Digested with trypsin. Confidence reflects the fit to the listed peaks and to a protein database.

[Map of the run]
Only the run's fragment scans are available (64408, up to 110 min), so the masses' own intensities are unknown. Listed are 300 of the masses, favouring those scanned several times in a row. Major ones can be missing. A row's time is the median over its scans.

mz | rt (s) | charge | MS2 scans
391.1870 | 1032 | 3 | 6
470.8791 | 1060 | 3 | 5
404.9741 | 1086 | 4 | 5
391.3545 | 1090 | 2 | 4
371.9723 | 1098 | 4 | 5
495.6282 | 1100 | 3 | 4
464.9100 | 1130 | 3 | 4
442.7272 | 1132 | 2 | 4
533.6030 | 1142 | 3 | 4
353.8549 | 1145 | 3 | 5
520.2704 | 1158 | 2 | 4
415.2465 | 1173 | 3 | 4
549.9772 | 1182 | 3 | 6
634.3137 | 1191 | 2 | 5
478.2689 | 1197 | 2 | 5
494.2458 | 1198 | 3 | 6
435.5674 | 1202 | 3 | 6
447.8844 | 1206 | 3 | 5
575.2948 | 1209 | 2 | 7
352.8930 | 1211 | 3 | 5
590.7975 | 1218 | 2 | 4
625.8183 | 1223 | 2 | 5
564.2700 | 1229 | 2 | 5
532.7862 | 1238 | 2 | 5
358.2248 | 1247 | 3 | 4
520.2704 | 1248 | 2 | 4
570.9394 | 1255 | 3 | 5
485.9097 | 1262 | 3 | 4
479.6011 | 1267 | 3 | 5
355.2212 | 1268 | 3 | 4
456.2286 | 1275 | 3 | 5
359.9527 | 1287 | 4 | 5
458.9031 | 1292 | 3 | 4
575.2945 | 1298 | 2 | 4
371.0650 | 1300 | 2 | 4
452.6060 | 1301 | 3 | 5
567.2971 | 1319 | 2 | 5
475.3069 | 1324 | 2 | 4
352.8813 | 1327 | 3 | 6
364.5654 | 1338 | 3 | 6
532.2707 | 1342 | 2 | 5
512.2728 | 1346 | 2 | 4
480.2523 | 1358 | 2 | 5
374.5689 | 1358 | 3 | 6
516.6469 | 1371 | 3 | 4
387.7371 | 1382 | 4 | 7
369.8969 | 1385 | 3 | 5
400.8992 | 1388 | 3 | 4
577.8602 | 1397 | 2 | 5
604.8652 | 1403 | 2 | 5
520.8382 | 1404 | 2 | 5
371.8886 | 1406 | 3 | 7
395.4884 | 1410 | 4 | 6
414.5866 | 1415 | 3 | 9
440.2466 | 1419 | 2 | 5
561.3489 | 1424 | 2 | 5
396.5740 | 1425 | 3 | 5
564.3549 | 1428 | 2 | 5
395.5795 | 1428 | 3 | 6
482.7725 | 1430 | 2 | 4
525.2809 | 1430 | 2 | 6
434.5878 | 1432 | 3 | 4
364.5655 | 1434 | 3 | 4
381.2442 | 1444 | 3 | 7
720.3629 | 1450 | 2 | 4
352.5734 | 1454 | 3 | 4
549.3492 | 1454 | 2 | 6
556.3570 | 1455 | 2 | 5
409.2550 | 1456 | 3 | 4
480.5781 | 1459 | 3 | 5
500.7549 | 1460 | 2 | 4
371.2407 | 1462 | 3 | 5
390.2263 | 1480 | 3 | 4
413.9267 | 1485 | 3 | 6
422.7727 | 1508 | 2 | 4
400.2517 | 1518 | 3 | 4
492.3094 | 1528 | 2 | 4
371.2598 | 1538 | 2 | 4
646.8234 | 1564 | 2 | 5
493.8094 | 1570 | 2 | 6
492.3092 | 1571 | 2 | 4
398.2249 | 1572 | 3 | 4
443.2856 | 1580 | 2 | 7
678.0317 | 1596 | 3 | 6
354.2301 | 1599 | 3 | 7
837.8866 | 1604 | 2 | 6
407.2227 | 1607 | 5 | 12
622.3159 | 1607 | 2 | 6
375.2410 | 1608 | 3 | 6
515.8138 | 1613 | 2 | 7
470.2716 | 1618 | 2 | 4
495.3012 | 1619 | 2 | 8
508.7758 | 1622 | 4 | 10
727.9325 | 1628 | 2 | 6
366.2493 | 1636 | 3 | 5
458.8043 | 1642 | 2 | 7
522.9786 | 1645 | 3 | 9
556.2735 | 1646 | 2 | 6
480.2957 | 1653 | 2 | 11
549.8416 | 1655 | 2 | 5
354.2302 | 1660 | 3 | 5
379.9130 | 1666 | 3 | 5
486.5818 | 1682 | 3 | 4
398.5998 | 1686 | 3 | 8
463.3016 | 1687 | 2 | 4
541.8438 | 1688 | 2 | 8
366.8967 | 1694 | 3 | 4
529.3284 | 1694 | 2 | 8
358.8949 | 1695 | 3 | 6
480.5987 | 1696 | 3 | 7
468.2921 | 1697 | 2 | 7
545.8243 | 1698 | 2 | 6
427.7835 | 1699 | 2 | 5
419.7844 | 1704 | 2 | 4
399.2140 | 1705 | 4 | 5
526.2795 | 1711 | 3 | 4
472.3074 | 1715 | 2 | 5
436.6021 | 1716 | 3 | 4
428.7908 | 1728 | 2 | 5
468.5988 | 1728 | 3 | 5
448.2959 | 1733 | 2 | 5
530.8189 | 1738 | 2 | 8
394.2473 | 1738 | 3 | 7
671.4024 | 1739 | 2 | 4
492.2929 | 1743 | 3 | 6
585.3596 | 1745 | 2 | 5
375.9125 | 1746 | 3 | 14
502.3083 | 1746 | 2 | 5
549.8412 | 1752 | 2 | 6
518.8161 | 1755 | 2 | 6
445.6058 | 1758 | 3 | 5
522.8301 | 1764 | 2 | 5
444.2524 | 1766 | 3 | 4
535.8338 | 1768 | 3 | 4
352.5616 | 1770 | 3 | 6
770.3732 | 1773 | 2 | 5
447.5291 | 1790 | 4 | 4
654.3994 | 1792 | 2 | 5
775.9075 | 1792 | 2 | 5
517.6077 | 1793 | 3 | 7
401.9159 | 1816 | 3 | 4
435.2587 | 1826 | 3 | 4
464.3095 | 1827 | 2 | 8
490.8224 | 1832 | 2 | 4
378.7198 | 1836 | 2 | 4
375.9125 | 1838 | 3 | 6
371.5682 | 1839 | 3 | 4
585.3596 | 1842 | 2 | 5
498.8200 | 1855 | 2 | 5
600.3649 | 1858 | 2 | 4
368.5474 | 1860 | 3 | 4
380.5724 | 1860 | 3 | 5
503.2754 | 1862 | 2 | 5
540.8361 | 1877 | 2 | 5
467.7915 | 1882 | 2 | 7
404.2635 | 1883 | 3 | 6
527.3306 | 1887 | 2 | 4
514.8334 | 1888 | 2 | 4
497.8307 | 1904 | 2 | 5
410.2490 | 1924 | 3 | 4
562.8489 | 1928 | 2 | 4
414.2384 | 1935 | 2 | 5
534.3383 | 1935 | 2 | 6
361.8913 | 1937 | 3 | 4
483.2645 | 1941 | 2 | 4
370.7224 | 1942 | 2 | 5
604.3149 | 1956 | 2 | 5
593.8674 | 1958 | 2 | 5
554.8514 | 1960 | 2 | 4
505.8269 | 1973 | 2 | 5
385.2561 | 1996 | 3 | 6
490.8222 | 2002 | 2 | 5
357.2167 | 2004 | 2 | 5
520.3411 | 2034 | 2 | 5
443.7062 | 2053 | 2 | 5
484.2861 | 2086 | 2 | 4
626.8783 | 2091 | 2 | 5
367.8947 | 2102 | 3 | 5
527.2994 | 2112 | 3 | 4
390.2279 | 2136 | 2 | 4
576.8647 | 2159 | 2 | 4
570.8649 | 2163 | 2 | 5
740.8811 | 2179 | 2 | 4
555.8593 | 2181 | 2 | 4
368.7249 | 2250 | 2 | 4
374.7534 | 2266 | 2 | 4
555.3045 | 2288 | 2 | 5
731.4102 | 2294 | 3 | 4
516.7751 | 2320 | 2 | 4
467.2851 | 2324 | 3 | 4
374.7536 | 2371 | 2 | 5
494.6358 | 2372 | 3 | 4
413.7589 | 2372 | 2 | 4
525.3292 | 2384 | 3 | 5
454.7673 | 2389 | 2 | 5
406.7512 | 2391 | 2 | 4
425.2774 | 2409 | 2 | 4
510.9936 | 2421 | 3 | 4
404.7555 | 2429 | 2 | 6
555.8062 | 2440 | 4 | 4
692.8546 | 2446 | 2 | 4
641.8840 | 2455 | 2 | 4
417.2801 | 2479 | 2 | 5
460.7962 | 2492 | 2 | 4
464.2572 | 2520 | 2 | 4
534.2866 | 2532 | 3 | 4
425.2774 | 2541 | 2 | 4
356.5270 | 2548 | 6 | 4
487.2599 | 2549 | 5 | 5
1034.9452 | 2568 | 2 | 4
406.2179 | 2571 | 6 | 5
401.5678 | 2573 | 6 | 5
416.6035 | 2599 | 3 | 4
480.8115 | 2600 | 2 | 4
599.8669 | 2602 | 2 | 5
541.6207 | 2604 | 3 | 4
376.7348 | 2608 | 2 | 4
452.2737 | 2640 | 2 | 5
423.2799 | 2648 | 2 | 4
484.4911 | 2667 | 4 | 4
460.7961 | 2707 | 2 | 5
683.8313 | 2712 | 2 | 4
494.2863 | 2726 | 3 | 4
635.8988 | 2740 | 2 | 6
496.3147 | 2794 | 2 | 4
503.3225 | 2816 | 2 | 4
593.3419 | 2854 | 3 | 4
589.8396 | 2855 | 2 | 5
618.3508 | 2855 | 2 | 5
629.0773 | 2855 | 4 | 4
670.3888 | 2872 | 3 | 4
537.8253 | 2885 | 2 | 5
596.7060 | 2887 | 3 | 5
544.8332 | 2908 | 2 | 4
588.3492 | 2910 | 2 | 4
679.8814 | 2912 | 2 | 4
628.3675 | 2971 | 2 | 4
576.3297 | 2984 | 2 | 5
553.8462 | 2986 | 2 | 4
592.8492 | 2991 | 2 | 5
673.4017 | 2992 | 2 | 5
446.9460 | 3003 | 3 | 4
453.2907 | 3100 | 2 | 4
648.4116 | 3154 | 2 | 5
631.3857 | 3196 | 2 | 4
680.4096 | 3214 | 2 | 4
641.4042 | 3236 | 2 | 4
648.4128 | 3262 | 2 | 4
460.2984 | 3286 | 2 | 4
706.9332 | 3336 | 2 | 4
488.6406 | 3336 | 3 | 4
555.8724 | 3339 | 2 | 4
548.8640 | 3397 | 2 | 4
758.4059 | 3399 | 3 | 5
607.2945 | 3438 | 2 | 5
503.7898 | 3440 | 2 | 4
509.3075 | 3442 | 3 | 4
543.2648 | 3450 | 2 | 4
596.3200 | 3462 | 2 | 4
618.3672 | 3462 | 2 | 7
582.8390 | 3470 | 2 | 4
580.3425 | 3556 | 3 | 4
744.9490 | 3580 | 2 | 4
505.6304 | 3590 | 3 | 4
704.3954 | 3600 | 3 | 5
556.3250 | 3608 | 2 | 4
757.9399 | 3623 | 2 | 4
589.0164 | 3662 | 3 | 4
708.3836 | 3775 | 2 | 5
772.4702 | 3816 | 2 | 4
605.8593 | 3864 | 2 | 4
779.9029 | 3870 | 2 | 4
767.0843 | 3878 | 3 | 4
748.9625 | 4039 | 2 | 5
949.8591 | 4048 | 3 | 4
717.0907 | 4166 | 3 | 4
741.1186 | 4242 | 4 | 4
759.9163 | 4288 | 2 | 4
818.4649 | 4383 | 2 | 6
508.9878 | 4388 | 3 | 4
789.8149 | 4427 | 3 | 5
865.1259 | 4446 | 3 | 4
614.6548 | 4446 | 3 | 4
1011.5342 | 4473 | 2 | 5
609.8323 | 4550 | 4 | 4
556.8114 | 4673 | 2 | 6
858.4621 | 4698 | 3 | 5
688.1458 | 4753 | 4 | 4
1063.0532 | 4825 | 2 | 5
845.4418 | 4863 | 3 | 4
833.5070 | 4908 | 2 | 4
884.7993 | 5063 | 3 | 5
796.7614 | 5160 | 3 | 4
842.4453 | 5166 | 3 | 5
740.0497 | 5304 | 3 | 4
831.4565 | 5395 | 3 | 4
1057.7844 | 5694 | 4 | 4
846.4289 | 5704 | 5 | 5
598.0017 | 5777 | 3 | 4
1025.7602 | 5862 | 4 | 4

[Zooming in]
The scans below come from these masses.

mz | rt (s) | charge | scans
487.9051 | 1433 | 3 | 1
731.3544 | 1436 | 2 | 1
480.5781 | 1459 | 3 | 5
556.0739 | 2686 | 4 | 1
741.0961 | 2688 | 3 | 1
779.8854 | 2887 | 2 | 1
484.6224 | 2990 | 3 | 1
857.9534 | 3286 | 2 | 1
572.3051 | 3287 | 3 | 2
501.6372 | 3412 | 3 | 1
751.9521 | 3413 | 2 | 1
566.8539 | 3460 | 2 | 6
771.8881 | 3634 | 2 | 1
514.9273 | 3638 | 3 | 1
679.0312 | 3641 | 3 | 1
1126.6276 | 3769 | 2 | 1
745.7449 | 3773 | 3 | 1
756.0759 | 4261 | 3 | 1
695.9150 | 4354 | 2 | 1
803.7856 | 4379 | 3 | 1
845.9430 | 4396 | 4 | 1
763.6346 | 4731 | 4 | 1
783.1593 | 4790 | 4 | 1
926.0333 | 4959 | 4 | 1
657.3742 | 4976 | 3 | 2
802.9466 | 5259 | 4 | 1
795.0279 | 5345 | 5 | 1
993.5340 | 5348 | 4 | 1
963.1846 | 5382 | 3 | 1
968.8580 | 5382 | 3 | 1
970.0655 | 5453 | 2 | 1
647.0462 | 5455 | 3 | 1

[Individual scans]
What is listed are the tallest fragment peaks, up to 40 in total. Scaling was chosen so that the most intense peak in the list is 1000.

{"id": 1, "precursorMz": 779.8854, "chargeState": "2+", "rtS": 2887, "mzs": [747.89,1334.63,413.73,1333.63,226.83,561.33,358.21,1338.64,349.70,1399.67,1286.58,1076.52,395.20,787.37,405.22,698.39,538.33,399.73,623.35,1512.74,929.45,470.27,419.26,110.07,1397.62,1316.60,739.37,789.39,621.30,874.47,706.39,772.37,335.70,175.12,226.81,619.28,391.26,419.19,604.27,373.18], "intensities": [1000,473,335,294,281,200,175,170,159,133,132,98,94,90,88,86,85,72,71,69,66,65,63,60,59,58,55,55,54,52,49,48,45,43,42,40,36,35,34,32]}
Interpreted peaks:
175.12 → y1 +R
395.20 → y3 +GY
621.30 → y5 +PE
789.39 → y7 +PA
419.26 → b1 +(+304.21)-N
623.35 → b3 +FG
604.27 → y5-17
772.37 → y7-17
929.45 → y9-64
1076.52 → y10-64
706.39 → b4-64
874.47 → b6-64
391.26 → a1
538.33 → a2
747.89 → precursor-64^2
Proposed peptide: (+304.21)-NFGM(+15.99)PAPEGYR
Match probability: 90%
Probable second peptide in the scan: (+304.21)-AANHQIIGSSQMYATAQSR (3+, m/z 780.07): b3 561.33, b4 698.39, y12 1286.58, y13 1399.67, y14 1512.74

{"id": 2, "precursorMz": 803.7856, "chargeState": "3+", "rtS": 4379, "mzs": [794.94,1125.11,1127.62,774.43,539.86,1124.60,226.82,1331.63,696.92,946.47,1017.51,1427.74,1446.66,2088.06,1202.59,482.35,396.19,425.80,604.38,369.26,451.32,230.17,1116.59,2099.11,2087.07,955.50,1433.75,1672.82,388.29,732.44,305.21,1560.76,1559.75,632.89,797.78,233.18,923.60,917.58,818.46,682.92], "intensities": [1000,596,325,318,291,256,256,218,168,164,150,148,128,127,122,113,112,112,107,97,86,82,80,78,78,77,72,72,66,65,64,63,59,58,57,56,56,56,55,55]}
Interpreted peaks:
774.43 → y7
946.47 → y9 +GD
1017.51 → y10 +A
1202.59 → y12 +GQ
1331.63 → y13 +E
1446.66 → y14 +D
1559.75 → y15 +L
1672.82 → y16 +L
369.26 → b1^2 +(+304.21)-K(+304.21)
425.80 → b2^2 +L
482.35 → b3^2 +L
539.86 → b4^2 +D
604.38 → b5^2 +E
632.89 → b6^2 +G
696.92 → b7^2 +Q
732.44 → b8^2 +A
818.46 → b10^2 +GD
955.50 → b13^2 +NCG
797.78 → precursor-18^3
305.21 → whole tag
1560.76 → y15 13C
Proposed peptide: (+304.21)-K(+304.21)LLDEGQAGDNCGVLLR
Match probability: 99%

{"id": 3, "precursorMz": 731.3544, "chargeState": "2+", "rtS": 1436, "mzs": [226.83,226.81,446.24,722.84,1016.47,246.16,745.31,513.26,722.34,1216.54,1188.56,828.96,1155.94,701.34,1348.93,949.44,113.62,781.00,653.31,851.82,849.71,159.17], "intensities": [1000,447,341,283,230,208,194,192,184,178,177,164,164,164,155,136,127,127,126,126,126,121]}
Interpreted peaks:
246.16 → y2 +AR
446.24 → y4 +AE
949.44 → y9
513.26 → b2 +(+304.21)-GE(+21.98)
1016.47 → b7
1216.54 → b9 +AE
1188.56 → a9
722.34 → precursor-18^2
722.84 → precursor-17^2
Proposed peptide: (+304.21)-GEPGHPDAEAR plus a sodium ion in place of a proton (+21.982 Da), site not determined
Match probability: 40%

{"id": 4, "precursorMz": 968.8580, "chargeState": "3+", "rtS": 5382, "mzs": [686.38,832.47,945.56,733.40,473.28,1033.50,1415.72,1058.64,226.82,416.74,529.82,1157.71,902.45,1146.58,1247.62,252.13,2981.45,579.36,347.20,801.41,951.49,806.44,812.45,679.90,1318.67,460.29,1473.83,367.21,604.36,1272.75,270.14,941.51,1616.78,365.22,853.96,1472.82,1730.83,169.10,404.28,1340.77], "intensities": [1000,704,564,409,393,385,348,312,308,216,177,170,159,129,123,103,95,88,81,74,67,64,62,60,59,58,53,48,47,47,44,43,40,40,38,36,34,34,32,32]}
Interpreted peaks:
347.20 → y3 +ATR
460.29 → y4 +I
686.38 → y6 +PE
801.41 → y7 +D
902.45 → y8 +T
1033.50 → y9 +M
1146.58 → y10 +I
1247.62 → y11 +T
1318.67 → y12 +A
604.36 → b3 +(+304.21)-EGL
733.40 → b4 +E
832.47 → b5 +V
945.56 → b6 +I
1058.64 → b7 +L
1157.71 → b8 +V
1472.82 → b11 +NSN
1340.77 → b10-18
1473.83 → b11 13C
Proposed peptide: (+304.21)-EGLEVILVNSNP(+15.99)ATIMTDPEIATR at M+1
Match probability: 90%

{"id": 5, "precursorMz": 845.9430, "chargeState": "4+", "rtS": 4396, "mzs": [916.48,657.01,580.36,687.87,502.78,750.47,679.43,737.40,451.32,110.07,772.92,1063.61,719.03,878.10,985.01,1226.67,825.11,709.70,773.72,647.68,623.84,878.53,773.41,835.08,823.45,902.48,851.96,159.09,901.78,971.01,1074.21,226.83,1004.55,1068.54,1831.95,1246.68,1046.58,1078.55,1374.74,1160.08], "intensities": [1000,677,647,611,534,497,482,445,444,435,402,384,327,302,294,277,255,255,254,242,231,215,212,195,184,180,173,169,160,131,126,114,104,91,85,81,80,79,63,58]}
Interpreted peaks:
451.32 → y1 +K(+304.21)
580.36 → y2 +E
679.43 → y3 +V
750.47 → y4 +A
878.53 → y5 +Q
1063.61 → y7 +GQ
1226.67 → y8 +Y
1004.55 → b6
502.78 → b6^2
1246.68 → b8 +IE
623.84 → b8^2
1374.74 → b9 +Q
687.87 → b9^2
737.40 → b10^2 +V
772.92 → b11^2 +A
823.45 → b12^2 +T
851.96 → b13^2 +G
1831.95 → b14 +E
916.48 → b14^2
985.01 → b15^2 +H
657.01 → b15^3
719.03 → b16^3 +W
835.08 → b19^3 +YGQ
1046.58 → y7-17
110.07 → imm(H)
159.09 → imm(W)
Proposed peptide: (+304.21)-MRPSLDIEQVATGEHWYGQQAVEK(+304.21)
Match probability: 99%

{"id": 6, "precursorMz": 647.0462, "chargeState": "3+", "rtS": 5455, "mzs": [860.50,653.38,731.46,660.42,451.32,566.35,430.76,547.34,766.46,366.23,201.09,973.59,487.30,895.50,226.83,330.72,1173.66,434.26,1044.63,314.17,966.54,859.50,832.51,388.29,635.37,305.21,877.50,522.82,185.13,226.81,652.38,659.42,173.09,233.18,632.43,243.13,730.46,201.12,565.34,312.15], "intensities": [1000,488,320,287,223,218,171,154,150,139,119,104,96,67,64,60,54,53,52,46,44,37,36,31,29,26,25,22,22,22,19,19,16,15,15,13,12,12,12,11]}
Interpreted peaks:
451.32 → y1 +K(+304.21)
566.35 → y2 +D
653.38 → y3 +S
766.46 → y4 +L
895.50 → y5 +E
966.54 → y6 +A
434.26 → b1 +(+304.21)-E
547.34 → b2 +L
660.42 → b3 +L
731.46 → b4 +A
860.50 → b5 +E
973.59 → b6 +I
1044.63 → b7 +A
1173.66 → b8 +E
635.37 → y3-18
877.50 → y5-18
632.43 → a3
832.51 → a5
173.09 → internal AE-28
185.13 → internal LA
201.09 → internal AE
201.12 → internal LS
243.13 → internal EI
314.17 → internal LAE
305.21 → whole tag
Proposed peptide: (+304.21)-ELLAEIAELSDK(+304.21)
Match probability: 99%

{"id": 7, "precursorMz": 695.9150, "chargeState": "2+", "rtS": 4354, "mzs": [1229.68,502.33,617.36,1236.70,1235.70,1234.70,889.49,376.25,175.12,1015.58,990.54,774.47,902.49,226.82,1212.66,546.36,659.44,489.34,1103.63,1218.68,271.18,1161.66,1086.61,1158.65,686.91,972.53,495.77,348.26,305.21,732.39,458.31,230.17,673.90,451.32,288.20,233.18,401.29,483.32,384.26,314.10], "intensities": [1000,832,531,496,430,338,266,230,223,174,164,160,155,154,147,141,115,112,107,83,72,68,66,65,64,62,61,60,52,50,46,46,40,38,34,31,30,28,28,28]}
Interpreted peaks:
175.12 → y1 +R
288.20 → y2 +I
401.29 → y3 +L
502.33 → y4 +T
617.36 → y5 +D
732.39 → y6 +D
902.49 → y8 +GI
1015.58 → y9 +L
376.25 → b1 +(+304.21)-A
489.34 → b2 +L
546.36 → b3 +G
659.44 → b4 +I
774.47 → b5 +D
889.49 → b6 +D
990.54 → b7 +T
1103.63 → b8 +L
271.18 → y2-17
384.26 → y3-17
972.53 → b7-18
348.26 → a1
686.91 → precursor-18^2
305.21 → whole tag
Proposed peptide: (+304.21)-ALGIDDTLIR
Match probability: 99%

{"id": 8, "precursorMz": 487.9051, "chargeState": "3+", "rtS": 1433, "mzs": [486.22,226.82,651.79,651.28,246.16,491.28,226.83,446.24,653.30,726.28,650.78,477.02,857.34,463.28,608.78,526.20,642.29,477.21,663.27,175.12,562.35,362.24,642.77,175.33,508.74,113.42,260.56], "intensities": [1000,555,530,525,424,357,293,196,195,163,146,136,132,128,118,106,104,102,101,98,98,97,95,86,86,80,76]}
Interpreted peaks:
175.12 → y1 +R
246.16 → y2 +A
446.24 → y4 +AE
486.22 → y9^2
362.24 → b1 +(+304.21)-G
491.28 → b2 +E
508.74 → b7^2
608.78 → b9^2 +AE
663.27 → y6-17
857.34 → y8-17
477.21 → y9-18^2
463.28 → a2
526.20 → internal PGHPD(+21.98)
Proposed peptide: (+304.21)-GEPGHPDAEAR with a sodium ion in place of a proton (+21.982 Da) (unlocalised)
Match probability: 90%

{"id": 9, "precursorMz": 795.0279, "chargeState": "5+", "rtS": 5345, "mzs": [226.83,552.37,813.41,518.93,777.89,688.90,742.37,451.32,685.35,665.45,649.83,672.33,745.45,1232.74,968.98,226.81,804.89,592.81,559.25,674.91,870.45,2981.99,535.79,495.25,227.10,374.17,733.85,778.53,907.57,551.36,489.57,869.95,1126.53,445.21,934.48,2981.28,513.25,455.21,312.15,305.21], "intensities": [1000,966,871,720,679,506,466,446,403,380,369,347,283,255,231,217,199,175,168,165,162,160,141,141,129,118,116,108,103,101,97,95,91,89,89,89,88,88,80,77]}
Interpreted peaks:
451.32 → y1 +K(+304.21)
552.37 → y2 +T
665.45 → y3 +I
778.53 → y4 +L
907.57 → y5 +E
1232.74 → y8 +PVE
535.79 → b6^2
592.81 → b7^2 +N
649.83 → b8^2 +N
685.35 → b9^2 +A
742.37 → b10^2 +N
495.25 → b10^3
777.89 → b11^2 +A
518.93 → b11^3
813.41 → b12^2 +A
869.95 → b13^2 +L
733.85 → b10-17^2
804.89 → b12-17^2
968.98 → b15-18^2
227.10 → internal PE
374.17 → internal PEF
445.21 → internal PEFA
455.21 → internal PVEE
559.25 → internal PEFAN
672.33 → internal PEFANL
305.21 → whole tag
870.45 → b13^2 13C
Proposed peptide: (+304.21)-HHQTYVNNANAALESLPEFANLPVEELITK(+304.21)
Match probability: 99%

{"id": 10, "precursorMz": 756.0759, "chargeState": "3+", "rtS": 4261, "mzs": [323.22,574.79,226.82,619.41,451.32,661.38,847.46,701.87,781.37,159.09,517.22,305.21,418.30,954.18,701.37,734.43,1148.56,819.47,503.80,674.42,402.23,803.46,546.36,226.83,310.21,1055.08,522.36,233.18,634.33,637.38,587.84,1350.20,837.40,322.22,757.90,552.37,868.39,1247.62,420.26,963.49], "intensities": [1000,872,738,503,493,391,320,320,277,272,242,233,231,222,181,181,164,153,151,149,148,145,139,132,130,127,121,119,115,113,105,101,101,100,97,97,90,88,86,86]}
Interpreted peaks:
451.32 → y1 +K(+304.21)
522.36 → y2 +A
619.41 → y3 +P
310.21 → y3^2
734.43 → y4 +D
418.30 → b1 +(+304.21)-L
546.36 → b2 +Q
674.42 → b3 +Q
803.46 → b4 +E
963.49 → b5 +C(+57.02)
1148.56 → b7 +NA
1247.62 → b8 +V
159.09 → imm(W)
305.21 → whole tag
Proposed peptide: (+304.21)-LQQEC(+57.02)NAVVWDPAK(+304.21)
Match probability: 99%

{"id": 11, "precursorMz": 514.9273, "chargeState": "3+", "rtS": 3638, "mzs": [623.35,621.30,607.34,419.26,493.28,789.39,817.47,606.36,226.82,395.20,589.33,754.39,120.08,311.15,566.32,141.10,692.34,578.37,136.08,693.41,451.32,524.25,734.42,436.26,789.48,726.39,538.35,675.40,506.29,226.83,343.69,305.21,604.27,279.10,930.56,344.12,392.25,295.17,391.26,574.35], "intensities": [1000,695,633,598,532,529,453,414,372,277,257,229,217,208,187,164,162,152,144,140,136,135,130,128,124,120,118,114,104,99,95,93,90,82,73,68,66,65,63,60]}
Compared with scan 1, this peptide measures about 16.00 Da lighter. The peaks in common include scan 1's b1, b3, y3, y5 and y7.
Interpreted peaks:
395.20 → y3 +GYR
524.25 → y4 +E
621.30 → y5 +P
311.15 → y5^2
692.34 → y6 +A
789.39 → y7 +P
419.26 → b1 +(+304.21)-N
566.32 → b2 +F
623.35 → b3 +G
754.39 → b4 +M
604.27 → y5-17
391.26 → a1
726.39 → a4
120.08 → imm(F)
136.08 → imm(Y)
305.21 → whole tag
Proposed peptide: (+304.21)-NFGMPAPEGYR
Match probability: 99%

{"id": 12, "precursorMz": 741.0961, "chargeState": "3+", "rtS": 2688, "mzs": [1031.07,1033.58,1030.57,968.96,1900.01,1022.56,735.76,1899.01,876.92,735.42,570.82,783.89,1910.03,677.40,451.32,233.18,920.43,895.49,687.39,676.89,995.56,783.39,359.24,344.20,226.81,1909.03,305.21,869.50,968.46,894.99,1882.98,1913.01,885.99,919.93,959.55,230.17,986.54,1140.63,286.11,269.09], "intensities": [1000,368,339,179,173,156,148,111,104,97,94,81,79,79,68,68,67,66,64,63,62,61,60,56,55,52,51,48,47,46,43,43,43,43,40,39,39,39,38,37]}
Interpreted peaks:
451.32 → y1 +K(+304.21)
869.50 → y5
1140.63 → y7 +RD
570.82 → y7^2
676.89 → b7^2
885.99 → b11^2
735.42 → precursor-17^3
305.21 → whole tag
677.40 → b7^2 13C
735.76 → precursor-17^3 13C
Proposed peptide: (+304.21)-K(+304.21)SAADRDAAFEK(+304.21)
Match probability: 90%

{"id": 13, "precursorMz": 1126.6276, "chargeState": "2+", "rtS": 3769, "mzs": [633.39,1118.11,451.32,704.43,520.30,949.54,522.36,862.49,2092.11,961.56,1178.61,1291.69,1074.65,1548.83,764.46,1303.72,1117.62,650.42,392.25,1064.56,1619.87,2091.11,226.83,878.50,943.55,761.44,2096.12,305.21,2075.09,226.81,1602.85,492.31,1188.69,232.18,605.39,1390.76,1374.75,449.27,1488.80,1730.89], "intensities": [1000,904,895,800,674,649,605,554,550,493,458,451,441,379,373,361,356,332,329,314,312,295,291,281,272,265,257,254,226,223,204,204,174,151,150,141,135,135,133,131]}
Interpreted peaks:
451.32 → y1 +K(+304.21)
522.36 → y2 +A
650.42 → y3 +Q
764.46 → y4 +N
878.50 → y5 +N
949.54 → y6 +A
1064.56 → y7 +D
1178.61 → y8 +N
1291.69 → y9 +L
1390.76 → y10 +V
1548.83 → y12 +GT
1619.87 → y13 +A
392.25 → b1 +(+304.21)-S
449.27 → b2 +G
520.30 → b3 +A
633.39 → b4 +L
704.43 → b5 +A
761.44 → b6 +G
862.49 → b7 +T
961.56 → b8 +V
1074.65 → b9 +L
1188.69 → b10 +N
1303.72 → b11 +D
1374.75 → b12 +A
1488.80 → b13 +N
1602.85 → b14 +N
1730.89 → b15 +Q
943.55 → b8-18
492.31 → a3
605.39 → a4
1117.62 → precursor-18^2
1118.11 → precursor-17^2
305.21 → whole tag
Proposed peptide: (+304.21)-SGALAGTVLNDANNQAK(+304.21)
Match probability: 99%

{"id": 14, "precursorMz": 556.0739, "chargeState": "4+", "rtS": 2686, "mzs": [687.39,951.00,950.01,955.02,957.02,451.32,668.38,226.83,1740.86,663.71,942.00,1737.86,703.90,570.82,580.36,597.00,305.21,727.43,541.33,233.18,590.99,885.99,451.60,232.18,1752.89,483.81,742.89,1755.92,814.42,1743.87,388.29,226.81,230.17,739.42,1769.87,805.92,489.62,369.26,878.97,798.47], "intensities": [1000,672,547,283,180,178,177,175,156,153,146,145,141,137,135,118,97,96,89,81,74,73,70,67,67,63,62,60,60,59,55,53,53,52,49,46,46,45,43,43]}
Same neutral mass as scan 12, in a different charge state and at about the same time. Recurring here: scan 12's b11^2, y1 and y7^2.
Interpreted peaks:
451.32 → y1 +K(+304.21)
580.36 → y2 +E
727.43 → y3 +F
798.47 → y4 +A
570.82 → y7^2 +RDA
742.89 → y11^2
369.26 → b1^2 +(+304.21)-K(+304.21)
483.81 → b4^2 +SAA
541.33 → b5^2 +D
451.60 → b7^3 +RD
885.99 → b11^2
590.99 → b11^3
668.38 → b7-17^2
703.90 → b8-17^2
739.42 → b9-17^2
305.21 → whole tag
Proposed peptide: (+304.21)-K(+304.21)SAADRDAAFEK(+304.21)
Match probability: 99%

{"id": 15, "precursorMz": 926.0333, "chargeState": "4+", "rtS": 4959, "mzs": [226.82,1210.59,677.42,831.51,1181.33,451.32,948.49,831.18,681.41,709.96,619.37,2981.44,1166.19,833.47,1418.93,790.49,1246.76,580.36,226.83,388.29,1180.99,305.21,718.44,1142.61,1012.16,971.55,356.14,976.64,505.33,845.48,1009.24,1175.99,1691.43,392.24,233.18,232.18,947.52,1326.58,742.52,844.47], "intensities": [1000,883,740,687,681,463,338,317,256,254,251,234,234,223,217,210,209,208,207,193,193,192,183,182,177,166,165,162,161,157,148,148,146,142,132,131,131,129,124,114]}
Interpreted peaks:
451.32 → y1 +K(+304.21)
580.36 → y2 +E
677.42 → y3 +P
790.49 → y4 +L
1418.93 → y7 +PVK(+304.21)
709.96 → y7^2
976.64 → y9^2 +TK(+304.21)
1012.16 → y10^2 +A
831.18 → y14^3
392.24 → b1 +(+304.21)-S
505.33 → b2 +I
619.37 → b3 +N
718.44 → b4 +V
833.47 → b5 +D
948.49 → b6 +D
1210.59 → b8 +FD
356.14 → internal PEE
742.52 → internal PVK(+304.21)L
305.21 → whole tag
831.51 → y14^3 13C
Proposed peptide: (+304.21)-SINVDDFDPEELATK(+304.21)PVK(+304.21)LPEK(+304.21)
Match probability: 99%

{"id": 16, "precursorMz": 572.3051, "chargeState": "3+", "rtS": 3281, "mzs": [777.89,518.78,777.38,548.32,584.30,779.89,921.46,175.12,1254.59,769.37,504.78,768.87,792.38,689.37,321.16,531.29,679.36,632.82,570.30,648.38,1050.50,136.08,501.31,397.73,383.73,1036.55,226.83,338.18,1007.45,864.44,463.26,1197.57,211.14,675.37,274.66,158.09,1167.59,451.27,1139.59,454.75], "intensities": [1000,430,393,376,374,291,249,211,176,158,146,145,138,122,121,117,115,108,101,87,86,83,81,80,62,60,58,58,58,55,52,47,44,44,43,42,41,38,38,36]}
Interpreted peaks:
175.12 → y1 +R
338.18 → y2 +Y
451.27 → y3 +L
548.32 → y4 +P
274.66 → y4^2
679.36 → y5 +M
864.44 → y7 +GQ
921.46 → y8 +G
1050.50 → y9 +E
1197.57 → y10 +F
1254.59 → y11 +G
397.73 → b4^2
454.75 → b6^2 +GG
1036.55 → b7 +Q
518.78 → b7^2
1167.59 → b8 +M
584.30 → b8^2
632.82 → b9^2 +P
689.37 → b10^2 +L
158.09 → y1-17
321.16 → y2-17
531.29 → y4-17
501.31 → b2-17
648.38 → b3-17
1139.59 → a8
211.14 → internal PL
136.08 → imm(Y)
Proposed peptide: (+304.21)-RGFEGGQMPLYR
Match probability: 99%

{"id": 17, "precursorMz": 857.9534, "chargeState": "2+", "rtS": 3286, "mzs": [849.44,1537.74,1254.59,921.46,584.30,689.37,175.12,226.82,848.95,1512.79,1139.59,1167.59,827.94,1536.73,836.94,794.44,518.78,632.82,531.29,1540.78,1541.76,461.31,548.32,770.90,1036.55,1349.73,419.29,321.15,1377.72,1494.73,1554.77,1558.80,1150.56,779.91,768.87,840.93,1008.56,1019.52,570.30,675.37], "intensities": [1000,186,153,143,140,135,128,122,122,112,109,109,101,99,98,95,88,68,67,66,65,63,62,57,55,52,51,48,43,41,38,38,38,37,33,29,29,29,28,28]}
Same neutral mass as scan 16, at another charge and at about the same time. Recurring here: scan 16's b8, b8^2, b9^2, b10^2, y1, y4, y8 and y11.
Interpreted peaks:
175.12 → y1 +R
548.32 → y4 +PLY
921.46 → y8
1254.59 → y11 +GFE
461.31 → b1 +(+304.21)-R
794.44 → b4 +GFE
1036.55 → b7 +GGQ
518.78 → b7^2
1167.59 → b8 +M
584.30 → b8^2
632.82 → b9^2 +P
1377.72 → b10 +L
689.37 → b10^2
1540.78 → b11 +Y
770.90 → b11^2
321.15 → y2-17
531.29 → y4-17
1019.52 → b7-17
1150.56 → b8-17
1008.56 → a7
1139.59 → a8
1349.73 → a10
1512.79 → a11
848.95 → precursor-18^2
849.44 → precursor-17^2
Proposed peptide: (+304.21)-RGFEGGQMPLYR
Match probability: 99%

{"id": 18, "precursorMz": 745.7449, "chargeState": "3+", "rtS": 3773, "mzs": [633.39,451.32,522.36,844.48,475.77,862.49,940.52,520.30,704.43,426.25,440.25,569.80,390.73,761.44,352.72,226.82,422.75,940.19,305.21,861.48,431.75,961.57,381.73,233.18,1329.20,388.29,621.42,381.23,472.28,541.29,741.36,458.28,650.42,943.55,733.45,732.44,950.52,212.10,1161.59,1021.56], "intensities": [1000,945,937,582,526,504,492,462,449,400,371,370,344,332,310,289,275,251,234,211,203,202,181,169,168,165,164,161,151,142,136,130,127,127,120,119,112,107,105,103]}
Interpreted peaks:
451.32 → y1 +K(+304.21)
522.36 → y2 +A
650.42 → y3 +Q
861.48 → y5 +N(-17.03)N
1161.59 → y8 +NDA
520.30 → b3 +(+304.21)-SGA
633.39 → b4 +L
704.43 → b5 +A
761.44 → b6 +G
862.49 → b7 +T
961.57 → b8 +V
844.48 → b7-18
943.55 → b8-18
305.21 → whole tag
Proposed peptide: (+304.21)-SGALAGTVLNDAN(-17.03)NQAK(+304.21)
Match probability: 30%
Could also be: (+304.21)-SGALAGTVLNDANN(-17.03)QAK(+304.21) - 30%; (+304.21)-SGALAGTVLN(-17.03)DANNQAK(+304.21) - 15%
Same sequence; the site is what is uncertain.

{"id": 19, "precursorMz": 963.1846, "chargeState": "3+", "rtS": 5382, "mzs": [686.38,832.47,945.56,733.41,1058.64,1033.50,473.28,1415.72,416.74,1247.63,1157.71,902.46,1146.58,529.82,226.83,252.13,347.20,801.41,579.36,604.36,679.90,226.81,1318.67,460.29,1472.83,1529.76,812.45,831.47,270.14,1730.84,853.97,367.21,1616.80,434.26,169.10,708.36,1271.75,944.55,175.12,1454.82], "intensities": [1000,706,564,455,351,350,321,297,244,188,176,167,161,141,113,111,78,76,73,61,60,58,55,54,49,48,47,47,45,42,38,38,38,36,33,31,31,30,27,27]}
Interpreted peaks:
175.12 → y1 +R
347.20 → y3 +AT
460.29 → y4 +I
686.38 → y6 +PE
801.41 → y7 +D
902.46 → y8 +T
1033.50 → y9 +M
1146.58 → y10 +I
1247.63 → y11 +T
1318.67 → y12 +A
1415.72 → y13 +P
708.36 → y13^2
1529.76 → y14 +N
1616.80 → y15 +S
1730.84 → y16 +N
434.26 → b1 +(+304.21)-E
604.36 → b3 +GL
733.41 → b4 +E
832.47 → b5 +V
945.56 → b6 +I
1058.64 → b7 +L
1157.71 → b8 +V
1271.75 → b9 +N
1472.83 → b11 +SN
1454.82 → b11-18
169.10 → internal PA
252.13 → internal PAT-18
270.14 → internal PAT
Proposed peptide: (+304.21)-EGLEVILVNSNPATIMTDPEIATR
Match probability: 99%

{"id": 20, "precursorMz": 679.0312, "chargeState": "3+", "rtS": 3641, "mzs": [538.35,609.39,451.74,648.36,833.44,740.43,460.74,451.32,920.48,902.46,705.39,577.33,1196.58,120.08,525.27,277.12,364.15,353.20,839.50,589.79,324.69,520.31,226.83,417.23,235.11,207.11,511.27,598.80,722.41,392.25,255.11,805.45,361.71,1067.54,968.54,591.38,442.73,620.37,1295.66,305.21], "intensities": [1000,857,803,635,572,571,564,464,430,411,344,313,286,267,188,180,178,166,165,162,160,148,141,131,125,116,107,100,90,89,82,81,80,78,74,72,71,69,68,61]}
Interpreted peaks:
451.32 → y1 +K(+304.21)
538.35 → y2 +S
609.39 → y3 +A
740.43 → y4 +M
839.50 → y5 +V
968.54 → y6 +E
392.25 → b1 +(+304.21)-S
520.31 → b2 +Q
577.33 → b3 +G
648.36 → b4 +A
705.39 → b5 +G
833.44 → b6 +Q
920.48 → b7 +S
1067.54 → b8 +F
1196.58 → b9 +E
1295.66 → b10 +V
591.38 → y3-18
722.41 → y4-18
361.71 → y4-18^2
902.46 → b7-18
620.37 → a4
805.45 → a6
207.11 → internal SF-28
235.11 → internal SF
277.12 → internal FE
364.15 → internal SFE
120.08 → imm(F)
305.21 → whole tag
Proposed peptide: (+304.21)-SQGAGQSFEVMASK(+304.21)
Match probability: 99%

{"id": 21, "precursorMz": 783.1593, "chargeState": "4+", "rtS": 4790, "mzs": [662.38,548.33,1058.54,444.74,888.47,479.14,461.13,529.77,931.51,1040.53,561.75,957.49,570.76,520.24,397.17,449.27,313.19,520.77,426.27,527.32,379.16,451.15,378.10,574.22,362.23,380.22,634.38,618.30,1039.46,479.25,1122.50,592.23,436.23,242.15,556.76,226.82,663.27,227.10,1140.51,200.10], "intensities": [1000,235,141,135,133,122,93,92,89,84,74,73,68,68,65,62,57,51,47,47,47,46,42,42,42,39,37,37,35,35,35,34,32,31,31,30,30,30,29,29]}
Interpreted peaks: -
Proposed peptide: (+304.21)-DAFVSNNYDSLDALPAGSIVGTSSLRR
Match probability: 50%
Could also be: (+304.21)-VGAM(+15.99)RALNDTAVVTQTMAQVAQSYQR - 5%
The evidence is split between these peptides.

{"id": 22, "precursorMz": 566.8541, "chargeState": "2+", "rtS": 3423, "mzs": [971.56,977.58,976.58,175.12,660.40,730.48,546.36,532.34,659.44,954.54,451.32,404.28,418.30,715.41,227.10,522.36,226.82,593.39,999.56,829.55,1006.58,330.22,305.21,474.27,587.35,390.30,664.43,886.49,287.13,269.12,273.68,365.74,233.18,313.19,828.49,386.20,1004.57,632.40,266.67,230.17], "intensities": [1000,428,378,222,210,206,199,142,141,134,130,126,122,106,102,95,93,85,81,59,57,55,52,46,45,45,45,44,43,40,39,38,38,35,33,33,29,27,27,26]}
Interpreted peaks:
175.12 → y1 +R
474.27 → y4 +AVE
587.35 → y5 +I
715.41 → y6 +Q
418.30 → b1 +(+304.21)-I
546.36 → b2 +Q
659.44 → b3 +I
730.48 → b4 +A
829.55 → b5 +V
287.13 → y2-17
386.20 → y3-17
390.30 → a1
313.19 → internal QIA
305.21 → whole tag
Proposed peptide: (+304.21)-IQIAVER
Match probability: 99%
Probable second peptide in the scan: (+304.21)-VQQPEFAAAK(+304.21) (3+, m/z 566.33): y1 451.32, y2 522.36, b2 532.34, y3 593.39, b3 660.40, y4 664.43, b5 886.49

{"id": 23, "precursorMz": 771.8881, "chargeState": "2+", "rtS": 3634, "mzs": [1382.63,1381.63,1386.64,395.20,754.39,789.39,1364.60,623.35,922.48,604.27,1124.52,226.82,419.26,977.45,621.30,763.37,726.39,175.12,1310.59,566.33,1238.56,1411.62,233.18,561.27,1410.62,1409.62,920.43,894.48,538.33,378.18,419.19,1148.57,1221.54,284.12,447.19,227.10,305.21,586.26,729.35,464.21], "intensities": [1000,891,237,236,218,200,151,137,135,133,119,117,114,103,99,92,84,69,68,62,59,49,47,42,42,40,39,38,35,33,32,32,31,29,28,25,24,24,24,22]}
The same neutral mass as scan 11, in a different charge state and at about the same time. Recurring here: that scan's b1, b2, b3, b4, y3, y5 and y7.
Interpreted peaks:
175.12 → y1 +R
395.20 → y3 +GY
621.30 → y5 +PE
789.39 → y7 +PA
920.43 → y8 +M
977.45 → y9 +G
1124.52 → y10 +F
419.26 → b1 +(+304.21)-N
566.33 → b2 +F
623.35 → b3 +G
754.39 → b4 +M
922.48 → b6 +PA
1148.57 → b8 +PE
378.18 → y3-17
604.27 → y5-17
538.33 → a2
726.39 → a4
894.48 → a6
763.37 → precursor-17^2
284.12 → internal PEG
447.19 → internal PEGY
305.21 → whole tag
Proposed peptide: (+304.21)-NFGMPAPEGYR
Match probability: 99%

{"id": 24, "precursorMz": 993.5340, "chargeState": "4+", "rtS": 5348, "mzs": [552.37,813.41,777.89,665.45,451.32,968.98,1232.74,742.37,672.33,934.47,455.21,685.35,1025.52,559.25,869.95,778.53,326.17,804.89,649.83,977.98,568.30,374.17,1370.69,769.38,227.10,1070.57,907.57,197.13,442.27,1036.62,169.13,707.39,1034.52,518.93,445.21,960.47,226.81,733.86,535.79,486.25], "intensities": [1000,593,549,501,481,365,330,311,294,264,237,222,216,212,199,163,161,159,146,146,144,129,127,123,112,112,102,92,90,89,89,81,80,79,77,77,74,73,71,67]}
Same neutral mass as scan 9, at another charge and at about the same time. Recurring here: that scan's b12^2, b13^2, y1, y2, y3, y4, y5 and y8.
Interpreted peaks:
451.32 → y1 +K(+304.21)
552.37 → y2 +T
665.45 → y3 +I
778.53 → y4 +L
907.57 → y5 +E
1036.62 → y6 +E
1232.74 → y8 +PV
442.27 → b1 +(+304.21)-H
707.39 → b3 +HQ
486.25 → b5^2 +TY
1070.57 → b6 +V
535.79 → b6^2
649.83 → b8^2 +NN
685.35 → b9^2 +A
742.37 → b10^2 +N
777.89 → b11^2 +A
518.93 → b11^3
813.41 → b12^2 +A
869.95 → b13^2 +L
934.47 → b14^2 +E
977.98 → b15^2 +S
1034.52 → b16^2 +L
733.86 → b10-17^2
769.38 → b11-17^2
804.89 → b12-17^2
968.98 → b15-18^2
1025.52 → b16-18^2
169.13 → internal PV-28
197.13 → internal PV
227.10 → internal PE
326.17 → internal PVE
374.17 → internal PEF
445.21 → internal PEFA
455.21 → internal PVEE
559.25 → internal PEFAN
568.30 → internal PVEEL
672.33 → internal PEFANL
Proposed peptide: (+304.21)-HHQTYVNNANAALESLPEFANLPVEELITK(+304.21)
Match probability: 99%

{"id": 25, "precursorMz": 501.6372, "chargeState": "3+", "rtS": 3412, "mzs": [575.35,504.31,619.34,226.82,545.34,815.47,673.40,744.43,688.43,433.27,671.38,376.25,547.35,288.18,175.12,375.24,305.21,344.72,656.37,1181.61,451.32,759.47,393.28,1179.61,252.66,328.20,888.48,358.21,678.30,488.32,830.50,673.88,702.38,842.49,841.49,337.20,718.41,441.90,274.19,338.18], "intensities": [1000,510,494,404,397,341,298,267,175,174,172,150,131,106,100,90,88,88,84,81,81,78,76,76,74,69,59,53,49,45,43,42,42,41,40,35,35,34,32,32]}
Interpreted peaks:
175.12 → y1 +R
274.19 → y2 +V
375.24 → y3 +T
488.32 → y4 +I
545.34 → y5 +G
673.40 → y6 +Q
337.20 → y6^2
744.43 → y7 +A
815.47 → y8 +A
376.25 → b1 +(+304.21)-A
504.31 → b2 +Q
575.35 → b3 +A
688.43 → b4 +L
759.47 → b5 +A
830.50 → b6 +A
358.21 → y3-17
656.37 → y6-17
328.20 → y6-18^2
547.35 → a3
305.21 → whole tag
Proposed peptide: (+304.21)-AQALAAQGITVR
Match probability: 99%

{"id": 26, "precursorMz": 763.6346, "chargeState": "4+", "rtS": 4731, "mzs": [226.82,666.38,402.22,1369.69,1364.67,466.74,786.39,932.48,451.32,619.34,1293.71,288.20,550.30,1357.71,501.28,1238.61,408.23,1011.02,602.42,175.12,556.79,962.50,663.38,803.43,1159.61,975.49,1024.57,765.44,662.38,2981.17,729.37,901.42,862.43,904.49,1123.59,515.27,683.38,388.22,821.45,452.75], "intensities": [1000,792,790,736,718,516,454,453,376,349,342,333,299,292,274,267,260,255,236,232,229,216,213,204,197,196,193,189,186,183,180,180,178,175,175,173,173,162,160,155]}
Interpreted peaks:
175.12 → y1 +R
501.28 → y4 +PQT
729.37 → y6 +PM
786.39 → y7 +G
901.42 → y8 +D
550.30 → b2 +(+304.21)-NM
663.38 → b3 +I
821.45 → b5 +TG
1238.61 → b9
803.43 → b5-18
Proposed peptide: (+304.21)-NMITGAAQM(+15.99)DGAILVVSSADGPMPQTR
Match probability: 90%
Probable second peptide in the scan: (+304.21)-VFDHEPTALEVAM(+15.99)SIGPR (3+, m/z 763.73): b3 666.38, b5 932.48, y9 975.49, y11 1159.61, y13 1357.71

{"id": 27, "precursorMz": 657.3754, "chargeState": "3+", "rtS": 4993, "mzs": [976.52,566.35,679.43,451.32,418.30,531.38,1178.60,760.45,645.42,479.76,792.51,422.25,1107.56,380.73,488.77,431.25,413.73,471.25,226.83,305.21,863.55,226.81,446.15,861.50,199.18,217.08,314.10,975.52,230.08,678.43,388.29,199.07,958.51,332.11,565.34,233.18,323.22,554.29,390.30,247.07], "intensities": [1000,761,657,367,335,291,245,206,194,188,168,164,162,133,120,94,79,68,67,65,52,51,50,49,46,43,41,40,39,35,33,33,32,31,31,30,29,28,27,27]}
Interpreted peaks:
451.32 → y1 +K(+304.21)
566.35 → y2 +D
679.43 → y3 +I
792.51 → y4 +I
863.55 → y5 +A
418.30 → b1 +(+304.21)-L
531.38 → b2 +L
645.42 → b3 +N
760.45 → b4 +D
861.50 → b5 +T
976.52 → b6 +D
1107.56 → b7 +M
1178.60 → b8 +A
958.51 → b6-18
390.30 → a1
199.07 → internal DT-18
217.08 → internal DT
230.08 → internal ND
247.07 → internal DM
314.10 → internal DTD-18
332.11 → internal DTD
446.15 → internal NDTD
305.21 → whole tag
Proposed peptide: (+304.21)-LLNDTDMAIIDK(+304.21)
Match probability: 99%

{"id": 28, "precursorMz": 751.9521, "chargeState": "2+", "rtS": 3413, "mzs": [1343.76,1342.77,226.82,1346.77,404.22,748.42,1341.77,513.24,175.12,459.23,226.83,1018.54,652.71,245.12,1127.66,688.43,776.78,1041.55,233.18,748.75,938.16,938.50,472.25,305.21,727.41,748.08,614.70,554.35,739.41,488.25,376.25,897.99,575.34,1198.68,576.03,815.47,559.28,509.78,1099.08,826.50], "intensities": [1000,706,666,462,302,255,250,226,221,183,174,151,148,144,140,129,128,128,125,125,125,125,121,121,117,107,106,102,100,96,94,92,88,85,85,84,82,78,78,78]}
Same neutral mass as scan 25, at another charge and at about the same time. The peaks in common include that scan's b1, b3, b4, y1 and y8.
Interpreted peaks:
175.12 → y1 +R
815.47 → y8
1127.66 → y11 +QAL
376.25 → b1 +(+304.21)-A
575.34 → b3 +QA
688.43 → b4 +L
727.41 → y7-17
305.21 → whole tag
Proposed peptide: (+304.21)-AQALAAQGITVR
Match probability: 90%

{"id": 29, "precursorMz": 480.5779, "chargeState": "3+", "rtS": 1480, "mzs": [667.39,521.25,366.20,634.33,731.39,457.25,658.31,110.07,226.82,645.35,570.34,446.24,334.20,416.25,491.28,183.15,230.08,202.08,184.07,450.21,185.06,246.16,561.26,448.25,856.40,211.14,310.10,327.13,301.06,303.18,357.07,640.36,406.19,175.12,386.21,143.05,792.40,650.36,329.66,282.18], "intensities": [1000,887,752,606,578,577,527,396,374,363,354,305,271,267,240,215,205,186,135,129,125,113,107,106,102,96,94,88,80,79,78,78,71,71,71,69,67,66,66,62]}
Compared with scan 8, this peptide measures about 21.98 Da lighter. Shared peaks include scan 8's b2, y1, y2 and y4.
Interpreted peaks:
175.12 → y1 +R
246.16 → y2 +A
446.24 → y4 +AE
561.26 → y5 +D
658.31 → y6 +P
329.66 → y6^2
491.28 → b2 +(+304.21)-GE
645.35 → b4 +PG
110.07 → imm(H)
Proposed peptide: (+304.21)-GEPGHPDAEAR
Match probability: 99%

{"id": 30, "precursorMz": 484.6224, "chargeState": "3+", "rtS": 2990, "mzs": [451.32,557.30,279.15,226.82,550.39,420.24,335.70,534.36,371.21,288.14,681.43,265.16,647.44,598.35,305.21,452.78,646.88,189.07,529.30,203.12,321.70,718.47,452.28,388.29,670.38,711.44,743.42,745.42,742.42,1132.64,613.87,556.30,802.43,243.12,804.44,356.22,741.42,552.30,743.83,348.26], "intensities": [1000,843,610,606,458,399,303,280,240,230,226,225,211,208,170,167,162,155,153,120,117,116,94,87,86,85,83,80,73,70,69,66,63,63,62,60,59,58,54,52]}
Interpreted peaks:
451.32 → y1 +K(+304.21)
598.35 → y2 +M(+15.99)
711.44 → y3 +L
356.22 → y3^2
420.24 → b1 +(+304.21)-D
557.30 → b2 +H
279.15 → b2^2
670.38 → b3 +L
335.70 → b3^2
741.42 → b4 +A
371.21 → b4^2
534.36 → y2-64
647.44 → y3-64
718.47 → y4-64
529.30 → a2
305.21 → whole tag
Proposed peptide: (+304.21)-DHLALM(+15.99)K(+304.21)
Match probability: 99%

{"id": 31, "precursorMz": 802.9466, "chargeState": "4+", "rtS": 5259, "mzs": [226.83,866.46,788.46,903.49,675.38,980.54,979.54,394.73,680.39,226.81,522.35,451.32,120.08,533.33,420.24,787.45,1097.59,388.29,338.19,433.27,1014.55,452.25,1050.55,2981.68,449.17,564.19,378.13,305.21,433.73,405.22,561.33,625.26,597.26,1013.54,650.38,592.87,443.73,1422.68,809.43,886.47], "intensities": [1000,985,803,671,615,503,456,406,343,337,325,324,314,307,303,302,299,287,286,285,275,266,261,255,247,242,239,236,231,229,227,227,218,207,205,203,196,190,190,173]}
Interpreted peaks:
451.32 → y1 +K(+304.21)
433.27 → b1 +(+304.21)-Q
561.33 → b2 +Q
675.38 → b3 +N
788.46 → b4 +I
903.49 → b5 +D
1050.55 → b6 +F
1422.68 → b10
378.13 → internal DFD
449.17 → internal DFDA
120.08 → imm(F)
305.21 → whole tag
Proposed peptide: (+304.21)-QQNIDFDADALAM(+15.99)ALK(+304.21)DAAAGK(+304.21) at M+3
Match probability: 90%

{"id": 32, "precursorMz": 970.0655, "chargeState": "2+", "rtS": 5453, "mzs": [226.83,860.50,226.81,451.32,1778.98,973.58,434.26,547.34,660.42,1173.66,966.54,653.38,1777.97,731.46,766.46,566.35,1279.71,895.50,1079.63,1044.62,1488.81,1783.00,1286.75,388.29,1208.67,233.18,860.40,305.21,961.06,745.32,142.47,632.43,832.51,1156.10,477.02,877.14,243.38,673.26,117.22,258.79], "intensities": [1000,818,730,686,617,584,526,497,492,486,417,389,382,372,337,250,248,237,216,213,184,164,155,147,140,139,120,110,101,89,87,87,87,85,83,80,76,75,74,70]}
Same neutral mass as scan 6, in a different charge state and at about the same time. Shared peaks include that scan's b7, b8, y1, y2, y3, y4, y5 and y6.
Interpreted peaks:
451.32 → y1 +K(+304.21)
566.35 → y2 +D
653.38 → y3 +S
766.46 → y4 +L
895.50 → y5 +E
966.54 → y6 +A
1079.63 → y7 +I
1208.67 → y8 +E
1279.71 → y9 +A
434.26 → b1 +(+304.21)-E
547.34 → b2 +L
660.42 → b3 +L
731.46 → b4 +A
860.50 → b5 +E
973.58 → b6 +I
1044.62 → b7 +A
1173.66 → b8 +E
1286.75 → b9 +L
1488.81 → b11 +SD
632.43 → a3
832.51 → a5
961.06 → precursor-18^2
305.21 → whole tag
Proposed peptide: (+304.21)-ELLAEIAELSDK(+304.21)
Match probability: 99%

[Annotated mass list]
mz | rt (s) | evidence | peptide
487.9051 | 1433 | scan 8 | (+304.21)-GEPGHPDAEAR with a sodium ion in place of a proton (+21.982 Da); the site is not settled
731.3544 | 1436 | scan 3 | (+304.21)-GEPGHPDAEAR + a sodium ion in place of a proton (+21.982 Da) (site open) (only a guess)
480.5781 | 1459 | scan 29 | (+304.21)-GEPGHPDAEAR
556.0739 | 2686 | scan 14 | (+304.21)-K(+304.21)SAADRDAAFEK(+304.21)
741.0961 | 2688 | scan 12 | (+304.21)-K(+304.21)SAADRDAAFEK(+304.21)
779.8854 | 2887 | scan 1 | (+304.21)-NFGM(+15.99)PAPEGYR
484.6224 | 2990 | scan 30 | (+304.21)-DHLALM(+15.99)K(+304.21)
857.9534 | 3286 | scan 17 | (+304.21)-RGFEGGQMPLYR
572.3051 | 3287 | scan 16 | (+304.21)-RGFEGGQMPLYR
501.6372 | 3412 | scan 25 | (+304.21)-AQALAAQGITVR
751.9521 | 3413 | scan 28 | (+304.21)-AQALAAQGITVR
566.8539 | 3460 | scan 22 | (+304.21)-IQIAVER
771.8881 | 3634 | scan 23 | (+304.21)-NFGMPAPEGYR
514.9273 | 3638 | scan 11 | (+304.21)-NFGMPAPEGYR
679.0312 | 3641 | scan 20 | (+304.21)-SQGAGQSFEVMASK(+304.21)
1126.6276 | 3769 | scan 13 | (+304.21)-SGALAGTVLNDANNQAK(+304.21)
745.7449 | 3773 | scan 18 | (+304.21)-SGALAGTVLNDAN(-17.03)NQAK(+304.21) (only a guess)
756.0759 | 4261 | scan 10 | (+304.21)-LQQEC(+57.02)NAVVWDPAK(+304.21)
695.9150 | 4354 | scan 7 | (+304.21)-ALGIDDTLIR
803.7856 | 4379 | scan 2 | (+304.21)-K(+304.21)LLDEGQAGDNCGVLLR
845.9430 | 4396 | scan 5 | (+304.21)-MRPSLDIEQVATGEHWYGQQAVEK(+304.21)
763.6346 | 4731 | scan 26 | (+304.21)-NMITGAAQM(+15.99)DGAILVVSSADGPMPQTR
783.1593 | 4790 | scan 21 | (+304.21)-DAFVSNNYDSLDALPAGSIVGTSSLRR (only a guess)
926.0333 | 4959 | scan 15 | (+304.21)-SINVDDFDPEELATK(+304.21)PVK(+304.21)LPEK(+304.21)
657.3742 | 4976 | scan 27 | (+304.21)-LLNDTDMAIIDK(+304.21)
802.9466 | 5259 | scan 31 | (+304.21)-QQNIDFDADALAM(+15.99)ALK(+304.21)DAAAGK(+304.21) at M+3
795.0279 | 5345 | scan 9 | (+304.21)-HHQTYVNNANAALESLPEFANLPVEELITK(+304.21)
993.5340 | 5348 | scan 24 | (+304.21)-HHQTYVNNANAALESLPEFANLPVEELITK(+304.21)
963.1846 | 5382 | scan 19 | (+304.21)-EGLEVILVNSNPATIMTDPEIATR
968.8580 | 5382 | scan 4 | (+304.21)-EGLEVILVNSNP(+15.99)ATIMTDPEIATR at M+1
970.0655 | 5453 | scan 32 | (+304.21)-ELLAEIAELSDK(+304.21)
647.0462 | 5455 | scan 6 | (+304.21)-ELLAEIAELSDK(+304.21)